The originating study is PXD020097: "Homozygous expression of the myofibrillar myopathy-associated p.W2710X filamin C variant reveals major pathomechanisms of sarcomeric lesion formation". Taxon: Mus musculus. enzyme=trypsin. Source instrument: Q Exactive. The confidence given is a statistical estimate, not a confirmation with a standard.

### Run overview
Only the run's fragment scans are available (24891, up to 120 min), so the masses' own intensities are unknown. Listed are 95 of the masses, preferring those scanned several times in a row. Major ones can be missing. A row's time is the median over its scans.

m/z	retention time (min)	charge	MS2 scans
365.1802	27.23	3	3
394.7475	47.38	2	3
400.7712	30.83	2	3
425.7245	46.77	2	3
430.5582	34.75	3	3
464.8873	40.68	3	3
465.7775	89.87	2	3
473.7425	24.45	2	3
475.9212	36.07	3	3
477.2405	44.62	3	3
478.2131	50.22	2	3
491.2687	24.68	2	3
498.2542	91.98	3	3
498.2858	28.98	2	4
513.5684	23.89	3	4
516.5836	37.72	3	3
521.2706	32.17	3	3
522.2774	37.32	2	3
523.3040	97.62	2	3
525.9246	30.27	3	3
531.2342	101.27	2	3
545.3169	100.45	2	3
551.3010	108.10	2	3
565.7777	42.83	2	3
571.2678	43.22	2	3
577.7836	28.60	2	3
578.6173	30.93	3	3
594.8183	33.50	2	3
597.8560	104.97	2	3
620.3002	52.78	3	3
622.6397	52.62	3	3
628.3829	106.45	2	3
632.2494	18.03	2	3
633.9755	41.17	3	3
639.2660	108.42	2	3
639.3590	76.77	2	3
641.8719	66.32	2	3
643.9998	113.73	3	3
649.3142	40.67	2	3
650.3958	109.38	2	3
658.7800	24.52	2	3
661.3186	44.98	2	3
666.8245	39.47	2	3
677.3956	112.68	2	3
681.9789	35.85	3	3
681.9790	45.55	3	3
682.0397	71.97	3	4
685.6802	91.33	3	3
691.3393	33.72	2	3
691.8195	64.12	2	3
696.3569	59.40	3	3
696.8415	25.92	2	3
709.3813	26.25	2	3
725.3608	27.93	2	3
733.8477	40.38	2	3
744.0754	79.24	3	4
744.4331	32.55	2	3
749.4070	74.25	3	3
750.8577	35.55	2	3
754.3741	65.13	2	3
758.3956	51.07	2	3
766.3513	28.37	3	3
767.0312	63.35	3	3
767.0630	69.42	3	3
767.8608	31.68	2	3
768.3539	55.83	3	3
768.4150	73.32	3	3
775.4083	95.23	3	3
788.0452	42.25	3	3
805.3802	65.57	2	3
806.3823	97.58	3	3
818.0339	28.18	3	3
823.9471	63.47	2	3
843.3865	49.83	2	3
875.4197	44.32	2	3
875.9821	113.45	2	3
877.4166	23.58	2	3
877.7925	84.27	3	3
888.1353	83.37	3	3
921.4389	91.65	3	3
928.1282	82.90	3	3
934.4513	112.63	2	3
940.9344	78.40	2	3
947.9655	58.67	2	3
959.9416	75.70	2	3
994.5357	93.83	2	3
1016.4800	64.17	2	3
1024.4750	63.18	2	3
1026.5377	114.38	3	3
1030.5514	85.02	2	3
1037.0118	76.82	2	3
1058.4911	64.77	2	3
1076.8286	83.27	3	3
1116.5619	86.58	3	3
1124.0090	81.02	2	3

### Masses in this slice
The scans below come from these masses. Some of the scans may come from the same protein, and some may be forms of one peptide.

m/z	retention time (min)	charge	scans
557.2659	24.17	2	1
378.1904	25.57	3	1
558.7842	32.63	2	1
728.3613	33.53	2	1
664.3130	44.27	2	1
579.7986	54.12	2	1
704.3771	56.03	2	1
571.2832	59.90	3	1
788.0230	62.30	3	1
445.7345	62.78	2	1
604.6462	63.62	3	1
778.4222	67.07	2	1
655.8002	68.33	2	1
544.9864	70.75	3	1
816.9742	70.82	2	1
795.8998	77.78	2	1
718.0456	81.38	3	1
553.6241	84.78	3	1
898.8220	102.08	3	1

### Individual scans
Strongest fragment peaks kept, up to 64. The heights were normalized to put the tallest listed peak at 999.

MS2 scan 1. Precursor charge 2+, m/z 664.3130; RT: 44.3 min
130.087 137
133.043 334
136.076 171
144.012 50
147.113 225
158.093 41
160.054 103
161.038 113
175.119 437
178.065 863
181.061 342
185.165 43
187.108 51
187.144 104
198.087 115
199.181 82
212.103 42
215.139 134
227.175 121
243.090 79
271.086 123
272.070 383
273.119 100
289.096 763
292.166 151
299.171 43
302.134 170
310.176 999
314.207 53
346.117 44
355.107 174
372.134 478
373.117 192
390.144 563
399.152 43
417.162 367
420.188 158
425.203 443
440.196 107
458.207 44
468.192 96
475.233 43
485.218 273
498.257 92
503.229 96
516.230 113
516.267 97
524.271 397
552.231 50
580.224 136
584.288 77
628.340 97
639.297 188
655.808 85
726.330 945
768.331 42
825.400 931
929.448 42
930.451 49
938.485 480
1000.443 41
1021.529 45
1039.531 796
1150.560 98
First choice: C[Carbamidomethyl]QTLVSDVDYK
Assignment confidence: 99%
Source protein: Nebulin (Neb, A0A571BF58)
Peak labels:
mz,ion
130.087,y1-NH3+
133.043,a1+
136.076,imm. Y
147.113,y1+
187.108,int VS
187.144,int TL-CO
215.139,int TL
271.086,b2-H2O+
272.070,b2-NH3+
289.096,b2+
292.166,y2-H2O+
302.134,int VSD
310.176,y2+
314.207,int TLV
372.134,b3-H2O+
373.117,b3-NH3+
390.144,b3+
417.162,int SDVD
425.203,y3+
475.233,a4+
485.218,b4-H2O+
503.229,b4+
524.271,y4+
639.297,y5+
726.330,y6+
825.400,y7+
938.485,y8+
1000.443,b9-H2O+
1021.529,y9-H2O+
1039.531,y9+
1150.560,y10-NH3+

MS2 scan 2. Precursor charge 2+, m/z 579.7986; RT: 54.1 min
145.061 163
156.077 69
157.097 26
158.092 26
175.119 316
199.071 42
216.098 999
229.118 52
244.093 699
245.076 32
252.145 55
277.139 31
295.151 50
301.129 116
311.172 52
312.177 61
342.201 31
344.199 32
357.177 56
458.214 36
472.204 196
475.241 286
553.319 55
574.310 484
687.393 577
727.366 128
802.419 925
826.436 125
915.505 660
First choice: [Carbamidomethyl]-DALDIVYHR
Assignment confidence: 65%
Not ruled out: D[Carbamidomethyl]ALDIVYHR, 5%
The fragments leave the site open.
Source protein: Nebulin (Neb, A0A571BF58), if the peptide is right
Peak labels (first sequence):
mz,ion
145.061,a1+
158.092,y1-NH3+
175.119,y1+
216.098,a2+
229.118,int LD
244.093,b2+
295.151,y2-NH3+
301.129,int YH
312.177,y2+
342.201,int LDI
344.199,y5++
357.177,b3+
458.214,y3-NH3+
472.204,b4+
475.241,y3+
574.310,y4+
687.393,y5+
802.419,y6+
915.505,y7+

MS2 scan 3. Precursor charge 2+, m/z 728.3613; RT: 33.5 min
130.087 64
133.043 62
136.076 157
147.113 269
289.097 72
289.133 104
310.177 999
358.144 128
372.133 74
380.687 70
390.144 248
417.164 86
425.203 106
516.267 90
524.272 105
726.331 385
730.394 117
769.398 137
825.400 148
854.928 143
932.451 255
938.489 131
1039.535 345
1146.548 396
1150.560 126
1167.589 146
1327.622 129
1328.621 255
Compared with scan 1, the neutral mass is about 128.10 Da heavier. Recurring here: scan 1's y1+, y2+, y3+, y4+, y6+, y7+, y8+ and y9+.
First choice: KC[Carbamidomethyl]QTLVSDVDYK
Assignment confidence: 99%
Source protein: Nebulin (Neb, A0A571BF58)
Peak labels:
mz,ion
130.087,y1-NH3+
133.043,imm. C(cam)
136.076,imm. Y
147.113,y1+
289.097,int C[Carbamidomethyl]Q
289.133,b2+
310.177,y2+
372.133,int C[Carbamidomethyl]QT-H2O
390.144,int C[Carbamidomethyl]QT
417.164,int SDVD
425.203,y3+
516.267,b9++
524.272,y4+
726.331,y6+
730.394,b6+
825.400,y7+
932.451,b8+
938.489,y8+
1039.535,y9+
1146.548,b10+
1150.560,y10-NH3+
1167.589,y10+
1327.622,y11+

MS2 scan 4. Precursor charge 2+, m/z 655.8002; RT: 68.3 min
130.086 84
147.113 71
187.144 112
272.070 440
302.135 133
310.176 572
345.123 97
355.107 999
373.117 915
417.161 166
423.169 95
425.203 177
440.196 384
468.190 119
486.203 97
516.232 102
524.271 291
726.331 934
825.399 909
Relative to scan 1, this peptide measures about 17.03 Da lighter. Recurring here: that scan's y1+, y2+, y3+, y4+, y6+ and y7+. Shifted by that mass: that scan's b2+ to 272.070, b3+ to 373.117, b4+ to 486.203.
First choice: C[Carbamidomethyl]Q[Ammonia-loss]TLVSDVDYK
Assignment confidence: 75%
Source protein: Nebulin (Neb, A0A571BF58), if the peptide is right
Peak labels:
mz,ion
130.086,y1-NH3+
147.113,y1+
272.070,b2+
302.135,int VSD
310.176,y2+
345.123,a3+
355.107,b3-H2O+
373.117,b3+
417.161,int SDVD
425.203,y3+
468.190,b4-H2O+
486.203,b4+
524.271,y4+
726.331,y6+
825.399,y7+

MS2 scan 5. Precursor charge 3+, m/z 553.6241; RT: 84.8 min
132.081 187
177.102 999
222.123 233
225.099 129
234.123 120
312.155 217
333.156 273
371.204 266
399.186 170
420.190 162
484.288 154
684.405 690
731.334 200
First choice: [Carbamidomethyl]-FQSPVDMLSILHSK
Assignment confidence: 40%
Source protein: Nebulin (Neb, A0A571BF58), if the peptide is right
Peak labels:
mz,ion
177.102,a1+
225.099,int HS
312.155,int PVD
333.156,b2+
371.204,y3+
399.186,int SPVD
420.190,b3+
484.288,y4+
684.405,y6+
731.334,b6+

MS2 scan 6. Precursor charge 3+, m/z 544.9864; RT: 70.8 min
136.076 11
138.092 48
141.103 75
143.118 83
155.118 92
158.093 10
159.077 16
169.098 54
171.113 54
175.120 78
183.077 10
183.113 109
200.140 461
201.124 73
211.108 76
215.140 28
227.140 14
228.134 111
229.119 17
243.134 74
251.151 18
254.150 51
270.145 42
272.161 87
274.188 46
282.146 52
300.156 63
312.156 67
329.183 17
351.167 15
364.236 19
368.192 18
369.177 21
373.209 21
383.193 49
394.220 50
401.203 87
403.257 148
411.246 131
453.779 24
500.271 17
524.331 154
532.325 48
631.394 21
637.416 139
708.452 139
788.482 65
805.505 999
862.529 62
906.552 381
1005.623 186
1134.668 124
First choice: NLTGLEVTPALLHVR
Assignment confidence: 99%
Source protein: Nebulin (Neb, A0A571BF58)
Peak labels:
mz,ion
141.103,int PA-CO
143.118,int GL-CO
158.093,y1-NH3+
159.077,int TG
169.098,int PA
171.113,int GL
175.120,y1+
183.113,int VT-H2O
200.140,a2+
201.124,int VT
211.108,b2-NH3+
215.140,int LT
228.134,b2+
229.119,int EV
243.134,int LE
251.151,int LH
254.150,int LTG-H2O
270.145,int TPA
272.161,int LTG
274.188,y2+
282.146,int GLE-H2O
300.156,int GLE
312.156,b3-NH3+
329.183,b3+
364.236,int LLH
368.192,b4-H2O+
369.177,b4-NH3+
394.220,y3-NH3+
401.203,int TGLE
403.257,y7++
411.246,y3+
453.779,y8++
524.331,y4+
532.325,int PALLH
631.394,int PALLHV
637.416,y5+
708.452,y6+
788.482,y7-NH3+
805.505,y7+
906.552,y8+
1005.623,y9+
1134.668,y10+

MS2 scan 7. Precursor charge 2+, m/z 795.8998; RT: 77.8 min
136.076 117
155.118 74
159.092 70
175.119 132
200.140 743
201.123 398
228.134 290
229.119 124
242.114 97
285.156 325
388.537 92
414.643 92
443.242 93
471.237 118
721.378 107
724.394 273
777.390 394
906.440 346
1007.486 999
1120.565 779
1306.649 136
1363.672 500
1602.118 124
First choice: [Carbamidomethyl]-GIGWLTEGSVEVMR
Assignment confidence: 60%
Source protein: Nebulin (Neb, A0A571BF58), if the peptide is right
Peak labels:
mz,ion
159.092,imm. W
175.119,y1+
200.140,a2+
201.123,int VE-CO
228.134,b2+
229.119,int VE
285.156,b3+
443.242,a4+
471.237,b4+
777.390,y7+
906.440,y8+
1007.486,y9+
1120.565,y10+
1306.649,y11+
1363.672,y12+

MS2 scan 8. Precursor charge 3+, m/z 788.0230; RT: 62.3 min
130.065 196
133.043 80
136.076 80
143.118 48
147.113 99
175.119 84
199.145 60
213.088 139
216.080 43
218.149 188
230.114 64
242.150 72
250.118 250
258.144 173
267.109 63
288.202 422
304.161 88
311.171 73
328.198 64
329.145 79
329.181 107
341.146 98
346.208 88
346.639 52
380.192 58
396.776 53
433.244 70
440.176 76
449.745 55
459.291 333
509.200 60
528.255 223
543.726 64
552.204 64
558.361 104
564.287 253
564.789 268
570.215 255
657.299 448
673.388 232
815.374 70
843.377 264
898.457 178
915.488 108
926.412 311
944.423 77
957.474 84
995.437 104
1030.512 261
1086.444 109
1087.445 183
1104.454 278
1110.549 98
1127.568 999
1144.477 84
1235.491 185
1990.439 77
First choice: NYLHEWTC[Carbamidomethyl]MPDQNDVIQAK
Assignment confidence: 99%
Source protein: Nebulin (Neb, A0A571BF58)
Peak labels:
mz,ion
133.043,imm. C(cam)
136.076,imm. Y
147.113,y1+
213.088,int PD
218.149,y2+
242.150,int IQ
250.118,a2+
267.109,int HE
328.198,y3-H2O+
329.145,int NDV
329.181,y3-NH3+
341.146,int PDQ
346.208,y3+
380.192,int LHE
459.291,y4+
528.255,b4+
543.726,b8-H2O++
558.361,y5+
564.287,y10++
564.789,y10++ isotope
570.215,int PDQND
657.299,b5+
673.388,y6+
843.377,b6+
898.457,y8-NH3+
915.488,y8+
926.412,b7-H2O+
944.423,b7+
1030.512,y9+
1086.444,b8-H2O+
1104.454,b8+
1110.549,y10-NH3+
1127.568,y10+
1235.491,b9+

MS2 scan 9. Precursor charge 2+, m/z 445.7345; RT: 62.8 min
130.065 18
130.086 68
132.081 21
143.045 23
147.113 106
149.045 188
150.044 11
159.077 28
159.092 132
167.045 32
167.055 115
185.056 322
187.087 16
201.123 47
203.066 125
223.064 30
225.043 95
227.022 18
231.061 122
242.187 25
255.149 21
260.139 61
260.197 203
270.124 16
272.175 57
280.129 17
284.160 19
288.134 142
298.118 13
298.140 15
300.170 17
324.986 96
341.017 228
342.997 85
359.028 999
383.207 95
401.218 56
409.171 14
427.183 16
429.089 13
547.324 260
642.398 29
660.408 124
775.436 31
First choice: DDLTWLK
Assignment confidence: 99%
Source protein: Nebulin (Neb, A0A571BF58)
Peak labels:
mz,ion
130.086,y1-NH3+
147.113,y1+
159.092,imm. W
203.066,a2+
231.061,b2+
242.187,y2-H2O+
260.197,y2+
383.207,int LTW-H2O
401.218,int LTW
427.183,b4-H2O+
547.324,y4+
642.398,y5-H2O+
660.408,y5+
775.436,y6+

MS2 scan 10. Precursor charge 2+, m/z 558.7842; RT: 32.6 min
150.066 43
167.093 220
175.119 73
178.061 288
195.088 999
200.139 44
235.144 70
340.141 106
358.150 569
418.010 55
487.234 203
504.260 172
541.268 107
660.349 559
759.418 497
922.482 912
First choice: GHYVGVPTMR
Assignment confidence: 99%
Source protein: Nebulin (Neb, A0A571BF58)
Peak labels:
mz,ion
167.093,a2+
175.119,y1+
195.088,b2+
340.141,b3-H2O+
358.150,b3+
487.234,y4-NH3+
504.260,y4+
660.349,y6+
759.418,y7+
922.482,y8+

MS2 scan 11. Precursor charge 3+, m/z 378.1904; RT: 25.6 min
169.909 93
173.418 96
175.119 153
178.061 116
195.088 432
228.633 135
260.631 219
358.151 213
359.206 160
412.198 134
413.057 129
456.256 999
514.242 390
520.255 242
Against scan 10, the neutral mass is about 16.00 Da heavier. The peaks in common include scan 10's b2+, b3+ and y1+. Moved by the same mass: scan 10's y4+ to 520.255.
First choice: GHYVGVPTM[Oxidation]R
Assignment confidence: 99%
Source protein: Nebulin (Neb, A0A571BF58)
Peak labels:
mz,ion
175.119,y1+
195.088,b2+
228.633,y4-CH4SO++
260.631,y4++
358.151,b3+
359.206,y3-CH4SO+
456.256,y4-CH4SO+
514.242,b5+
520.255,y4+

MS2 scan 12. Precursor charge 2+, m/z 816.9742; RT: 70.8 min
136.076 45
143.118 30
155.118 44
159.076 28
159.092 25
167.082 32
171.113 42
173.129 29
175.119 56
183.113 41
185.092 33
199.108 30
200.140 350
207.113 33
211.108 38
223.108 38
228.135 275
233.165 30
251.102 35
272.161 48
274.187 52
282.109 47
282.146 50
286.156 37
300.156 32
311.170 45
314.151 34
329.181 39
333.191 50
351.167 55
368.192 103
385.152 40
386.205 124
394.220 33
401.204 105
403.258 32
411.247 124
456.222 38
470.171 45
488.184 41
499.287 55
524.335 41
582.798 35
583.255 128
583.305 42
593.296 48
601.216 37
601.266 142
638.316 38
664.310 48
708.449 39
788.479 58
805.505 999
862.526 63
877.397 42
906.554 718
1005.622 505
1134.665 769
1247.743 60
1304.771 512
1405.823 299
Same neutral mass as scan 6, in a different charge state and at about the same time. The peaks in common include that scan's y3+, y4+, y6+, y7+, y7++, y8+, y9+ and y10+.
First choice: NLTGLEVTPALLHVR
Assignment confidence: 99%
Source protein: Nebulin (Neb, A0A571BF58)
Peak labels:
mz,ion
143.118,int GL-CO
159.076,int TG
171.113,int GL
175.119,y1+
199.108,int TP
200.140,a2+
211.108,b2-NH3+
228.135,b2+
272.161,int LTG
274.187,y2+
282.146,int GLE-H2O
300.156,int GLE
311.170,b3-H2O+
329.181,b3+
368.192,b4-H2O+
386.205,b4+
394.220,y3-NH3+
401.204,int TGLE
403.258,y7++
411.247,y3+
499.287,b5+
524.335,y4+
708.449,y6+
788.479,y7-NH3+
805.505,y7+
906.554,y8+
1005.622,y9+
1134.665,y10+
1247.743,y11+
1304.771,y12+
1405.823,y13+

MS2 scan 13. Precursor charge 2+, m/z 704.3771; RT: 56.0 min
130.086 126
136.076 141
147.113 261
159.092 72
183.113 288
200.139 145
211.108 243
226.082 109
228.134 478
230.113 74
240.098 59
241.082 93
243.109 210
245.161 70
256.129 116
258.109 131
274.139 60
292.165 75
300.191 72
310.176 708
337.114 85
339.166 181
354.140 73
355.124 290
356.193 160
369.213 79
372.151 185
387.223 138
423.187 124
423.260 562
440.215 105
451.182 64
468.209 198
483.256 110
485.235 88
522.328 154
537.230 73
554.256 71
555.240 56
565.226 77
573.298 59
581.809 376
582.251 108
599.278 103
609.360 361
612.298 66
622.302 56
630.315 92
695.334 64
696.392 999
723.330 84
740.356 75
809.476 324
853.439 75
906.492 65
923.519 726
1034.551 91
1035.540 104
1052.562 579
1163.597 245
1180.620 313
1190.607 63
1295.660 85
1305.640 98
First choice: LNQENLSSVLYK
Assignment confidence: 99%
Source protein: Nebulin (Neb, A0A571BF58)
Peak labels:
mz,ion
130.086,y1-NH3+
136.076,imm. Y
147.113,y1+
200.139,a2+
211.108,b2-NH3+
228.134,b2+
230.113,int QE-CO
240.098,int QE-H2O
243.109,int NQ
256.129,int SSV-H2O
258.109,int QE
274.139,int SSV
292.165,y2-H2O+
300.191,int SVL
310.176,y2+
339.166,b3-NH3+
354.140,int NQE-H2O
356.193,b3+
372.151,int NQE
387.223,int LSSV
423.260,y3+
468.209,b4-NH3+
485.235,b4+
522.328,y4+
581.809,y10-H2O++
582.251,b5-NH3+
599.278,b5+
609.360,y5+
695.334,b6-NH3+
696.392,y6+
809.476,y7+
906.492,y8-NH3+
923.519,y8+
1034.551,y9-H2O+
1035.540,y9-NH3+
1052.562,y9+
1163.597,y10-NH3+
1180.620,y10+

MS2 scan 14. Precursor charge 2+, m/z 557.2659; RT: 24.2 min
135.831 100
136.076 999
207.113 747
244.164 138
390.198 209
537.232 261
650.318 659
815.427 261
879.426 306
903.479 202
First choice: YATQLM[Oxidation]NEK
Assignment confidence: 99%
Source protein: Nebulin (Neb, A0A571BF58)
Peak labels:
mz,ion
136.076,imm. Y
207.113,a2+
390.198,y3+
537.232,y4+
650.318,y5+
815.427,y7-CH4SO+
879.426,y7+

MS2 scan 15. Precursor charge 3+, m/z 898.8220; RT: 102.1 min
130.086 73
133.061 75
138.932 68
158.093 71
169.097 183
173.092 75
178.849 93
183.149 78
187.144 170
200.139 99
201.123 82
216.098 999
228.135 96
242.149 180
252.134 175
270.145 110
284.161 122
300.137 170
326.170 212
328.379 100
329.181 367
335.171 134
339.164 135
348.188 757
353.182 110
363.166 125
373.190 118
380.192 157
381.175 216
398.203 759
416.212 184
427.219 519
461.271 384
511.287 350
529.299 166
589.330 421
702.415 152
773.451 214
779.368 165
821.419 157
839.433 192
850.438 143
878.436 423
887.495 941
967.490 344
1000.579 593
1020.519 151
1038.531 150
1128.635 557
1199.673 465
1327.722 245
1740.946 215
First choice: TNISLPLDTPAMLQAQINALQISNK
Assignment confidence: 99%
Source protein: Nebulin (Neb, A0A571BF58)
Peak labels:
mz,ion
130.086,y1-NH3+
169.097,int PA
200.139,int NI-CO
201.123,int IS
216.098,b2+
228.135,int NI
242.149,int LQ
252.134,int TPA-H2O
270.145,int TPA
300.137,int PAM
326.170,int PLD
329.181,b3+
348.188,y3+
373.190,int MLQ
398.203,b4-H2O+
416.212,b4+
427.219,int PLDT
461.271,y4+
511.287,b5-H2O+
529.299,b5+
589.330,y5+
702.415,y6+
773.451,y7+
887.495,y8+
1000.579,y9+
1128.635,y10+
1199.673,y11+
1327.722,y12+

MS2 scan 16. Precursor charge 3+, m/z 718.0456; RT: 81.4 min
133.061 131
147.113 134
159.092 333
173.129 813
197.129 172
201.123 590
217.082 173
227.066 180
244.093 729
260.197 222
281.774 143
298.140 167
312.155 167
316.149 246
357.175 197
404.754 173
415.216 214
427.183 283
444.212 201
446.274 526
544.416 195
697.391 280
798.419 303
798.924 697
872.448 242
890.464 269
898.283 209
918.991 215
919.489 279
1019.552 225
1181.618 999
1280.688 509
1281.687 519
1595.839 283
First choice: VTDQISDIVYKDDLTWLK
Assignment confidence: 99%
Source protein: Nebulin (Neb, A0A571BF58)
Peak labels:
mz,ion
147.113,y1+
159.092,imm. W
173.129,a2+
201.123,b2+
217.082,int TD
244.093,int DQ
260.197,y2+
298.140,b3-H2O+
316.149,b3+
357.175,int DQI
415.216,int SDIV
427.183,b4-NH3+
444.212,b4+
446.274,y3+
697.391,y11++
798.419,y13++
890.464,y7+
918.991,y15++
919.489,y15++ isotope
1181.618,y9+
1280.688,y10+
1281.687,y10+ isotope
1595.839,y13+

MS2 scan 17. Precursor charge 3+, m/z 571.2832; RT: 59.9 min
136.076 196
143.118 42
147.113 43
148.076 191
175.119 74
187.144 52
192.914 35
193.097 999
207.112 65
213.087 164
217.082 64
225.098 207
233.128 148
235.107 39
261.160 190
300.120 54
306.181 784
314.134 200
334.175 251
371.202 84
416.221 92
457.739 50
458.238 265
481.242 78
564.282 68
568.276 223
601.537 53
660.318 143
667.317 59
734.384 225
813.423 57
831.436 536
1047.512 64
First choice: [Carbamidomethyl]-YIFSPDTPYISHSK
Assignment confidence: 75%
Source protein: Nebulin (Neb, A0A571BF58), if the peptide is right
Peak labels:
mz,ion
136.076,imm. Y
147.113,y1+
193.097,a1+
207.112,int FS-CO
213.087,int PD
217.082,int DT
225.098,int SH
235.107,int FS
261.160,int IF
300.120,int SPD
306.181,a2+
314.134,int PDT
334.175,b2+
371.202,y3+
416.221,y7++
457.739,y8-H2O++
458.238,y4+
481.242,b3+
568.276,b4+
734.384,y6+
813.423,y7-H2O+
831.436,y7+
1047.512,y9+

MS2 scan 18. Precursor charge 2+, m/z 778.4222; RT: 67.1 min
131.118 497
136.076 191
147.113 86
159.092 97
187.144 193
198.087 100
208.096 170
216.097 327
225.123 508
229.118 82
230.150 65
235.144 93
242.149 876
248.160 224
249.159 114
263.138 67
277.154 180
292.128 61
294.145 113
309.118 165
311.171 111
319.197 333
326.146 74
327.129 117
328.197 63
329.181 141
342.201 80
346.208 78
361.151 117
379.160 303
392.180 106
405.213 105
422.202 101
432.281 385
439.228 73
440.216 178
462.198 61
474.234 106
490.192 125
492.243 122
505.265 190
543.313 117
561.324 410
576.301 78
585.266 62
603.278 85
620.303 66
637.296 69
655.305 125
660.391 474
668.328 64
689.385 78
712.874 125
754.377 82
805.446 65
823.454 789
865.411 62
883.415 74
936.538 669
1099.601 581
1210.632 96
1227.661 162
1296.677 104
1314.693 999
First choice: LQSQYLYVELATK
Assignment confidence: 99%
Source protein: Nebulin (Neb, A0A571BF58)
Peak labels:
mz,ion
136.076,imm. Y
147.113,y1+
198.087,int QS-H2O
216.097,int QS
225.123,b2-NH3+
229.118,int VE
230.150,y2-H2O+
235.144,int YV-CO
242.149,b2+
248.160,y2+
249.159,int YL-CO
263.138,int YV
277.154,int YL
292.128,int QY
311.171,b3-H2O+
319.197,y3+
329.181,b3+
342.201,int VEL
361.151,int SQY-H2O
379.160,int SQY
392.180,int YVE
405.213,int QYL
432.281,y4+
439.228,b4-H2O+
440.216,b4-NH3+
492.243,int SQYL
505.265,int LYVE
543.313,y5-H2O+
561.324,y5+
603.278,b5-NH3+
620.303,b5+
660.391,y6+
712.874,y12-H2O++
805.446,y7-H2O+
823.454,y7+
936.538,y8+
1099.601,y9+
1210.632,y10-NH3+
1227.661,y10+
1296.677,y11-H2O+
1314.693,y11+

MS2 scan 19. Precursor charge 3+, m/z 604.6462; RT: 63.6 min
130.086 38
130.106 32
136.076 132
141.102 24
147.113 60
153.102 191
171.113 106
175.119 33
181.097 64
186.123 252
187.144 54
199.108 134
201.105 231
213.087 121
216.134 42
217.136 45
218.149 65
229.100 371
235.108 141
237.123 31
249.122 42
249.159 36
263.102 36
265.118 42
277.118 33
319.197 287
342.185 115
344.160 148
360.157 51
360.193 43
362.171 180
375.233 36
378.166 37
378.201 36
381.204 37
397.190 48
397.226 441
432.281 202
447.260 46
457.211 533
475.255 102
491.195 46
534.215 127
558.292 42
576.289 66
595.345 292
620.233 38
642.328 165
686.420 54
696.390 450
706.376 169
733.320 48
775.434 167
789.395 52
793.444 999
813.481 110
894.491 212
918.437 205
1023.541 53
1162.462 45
First choice: GKPMLDFETPTYITAK
Assignment confidence: 99%
Source protein: Nebulin (Neb, A0A571BF58)
Peak labels:
mz,ion
130.086,y1-NH3+
136.076,imm. Y
147.113,y1+
171.113,int TP-CO
181.097,int TP-H2O
186.123,b2+
199.108,int TP
201.105,int PM-CO
218.149,y2+
229.100,int PM
235.108,int DF-CO
237.123,int TY-CO
249.122,int FE-CO
263.102,int DF
265.118,int TY
277.118,int FE
319.197,y3+
342.185,int PML
344.160,int PTY-H2O
360.157,int MLD
360.193,int TYI-H2O
362.171,int PTY
378.166,int FET
378.201,int TYI
397.190,b4-NH3+
397.226,y7++
432.281,y4+
457.211,int PMLD
475.255,int PTYI
595.345,y5+
642.328,b6+
696.390,y6+
733.320,int PMLDFE
775.434,y7-H2O+
789.395,b7+
793.444,y7+
894.491,y8+
918.437,b8+
1023.541,y9+

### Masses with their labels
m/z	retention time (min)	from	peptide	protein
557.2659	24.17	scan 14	YATQLM[Oxidation]NEK	Neb
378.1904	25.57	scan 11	GHYVGVPTM[Oxidation]R	Neb
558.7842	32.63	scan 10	GHYVGVPTMR	Neb
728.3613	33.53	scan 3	KC[Carbamidomethyl]QTLVSDVDYK	Neb
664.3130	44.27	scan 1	C[Carbamidomethyl]QTLVSDVDYK	Neb
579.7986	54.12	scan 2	[Carbamidomethyl]-DALDIVYHR (uncertain)	Neb, if the peptide is right
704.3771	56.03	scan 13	LNQENLSSVLYK	Neb
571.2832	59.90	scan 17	[Carbamidomethyl]-YIFSPDTPYISHSK (uncertain)	Neb, if the peptide is right
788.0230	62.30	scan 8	NYLHEWTC[Carbamidomethyl]MPDQNDVIQAK	Neb
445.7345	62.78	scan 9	DDLTWLK	Neb
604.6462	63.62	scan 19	GKPMLDFETPTYITAK	Neb
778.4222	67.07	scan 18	LQSQYLYVELATK	Neb
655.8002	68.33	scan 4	C[Carbamidomethyl]Q[Ammonia-loss]TLVSDVDYK (uncertain)	Neb, if the peptide is right
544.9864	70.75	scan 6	NLTGLEVTPALLHVR	Neb
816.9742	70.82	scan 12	NLTGLEVTPALLHVR	Neb
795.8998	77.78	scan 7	[Carbamidomethyl]-GIGWLTEGSVEVMR (uncertain)	Neb, if the peptide is right
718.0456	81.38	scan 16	VTDQISDIVYKDDLTWLK	Neb
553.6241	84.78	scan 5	[Carbamidomethyl]-FQSPVDMLSILHSK (only a guess)	Neb, if the peptide is right
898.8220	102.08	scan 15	TNISLPLDTPAMLQAQINALQISNK	Neb

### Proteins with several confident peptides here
- Scans 1, 3, 6, 8, 9, 10, 11, 12, 13, 14, 15, 16, 18 and 19: 12 peptides of Nebulin (Neb, A0A571BF58). These scans cover residues 3581-3592, 4185-4209, 4807-4825, 4983-4992, 5559-5576, 5914-5926, 6120-6128, 6670-6685, 6708-6722 and 7120-7131 of its 7523 residues. Scans 2, 4, 5, 7 and 17 may belong here too.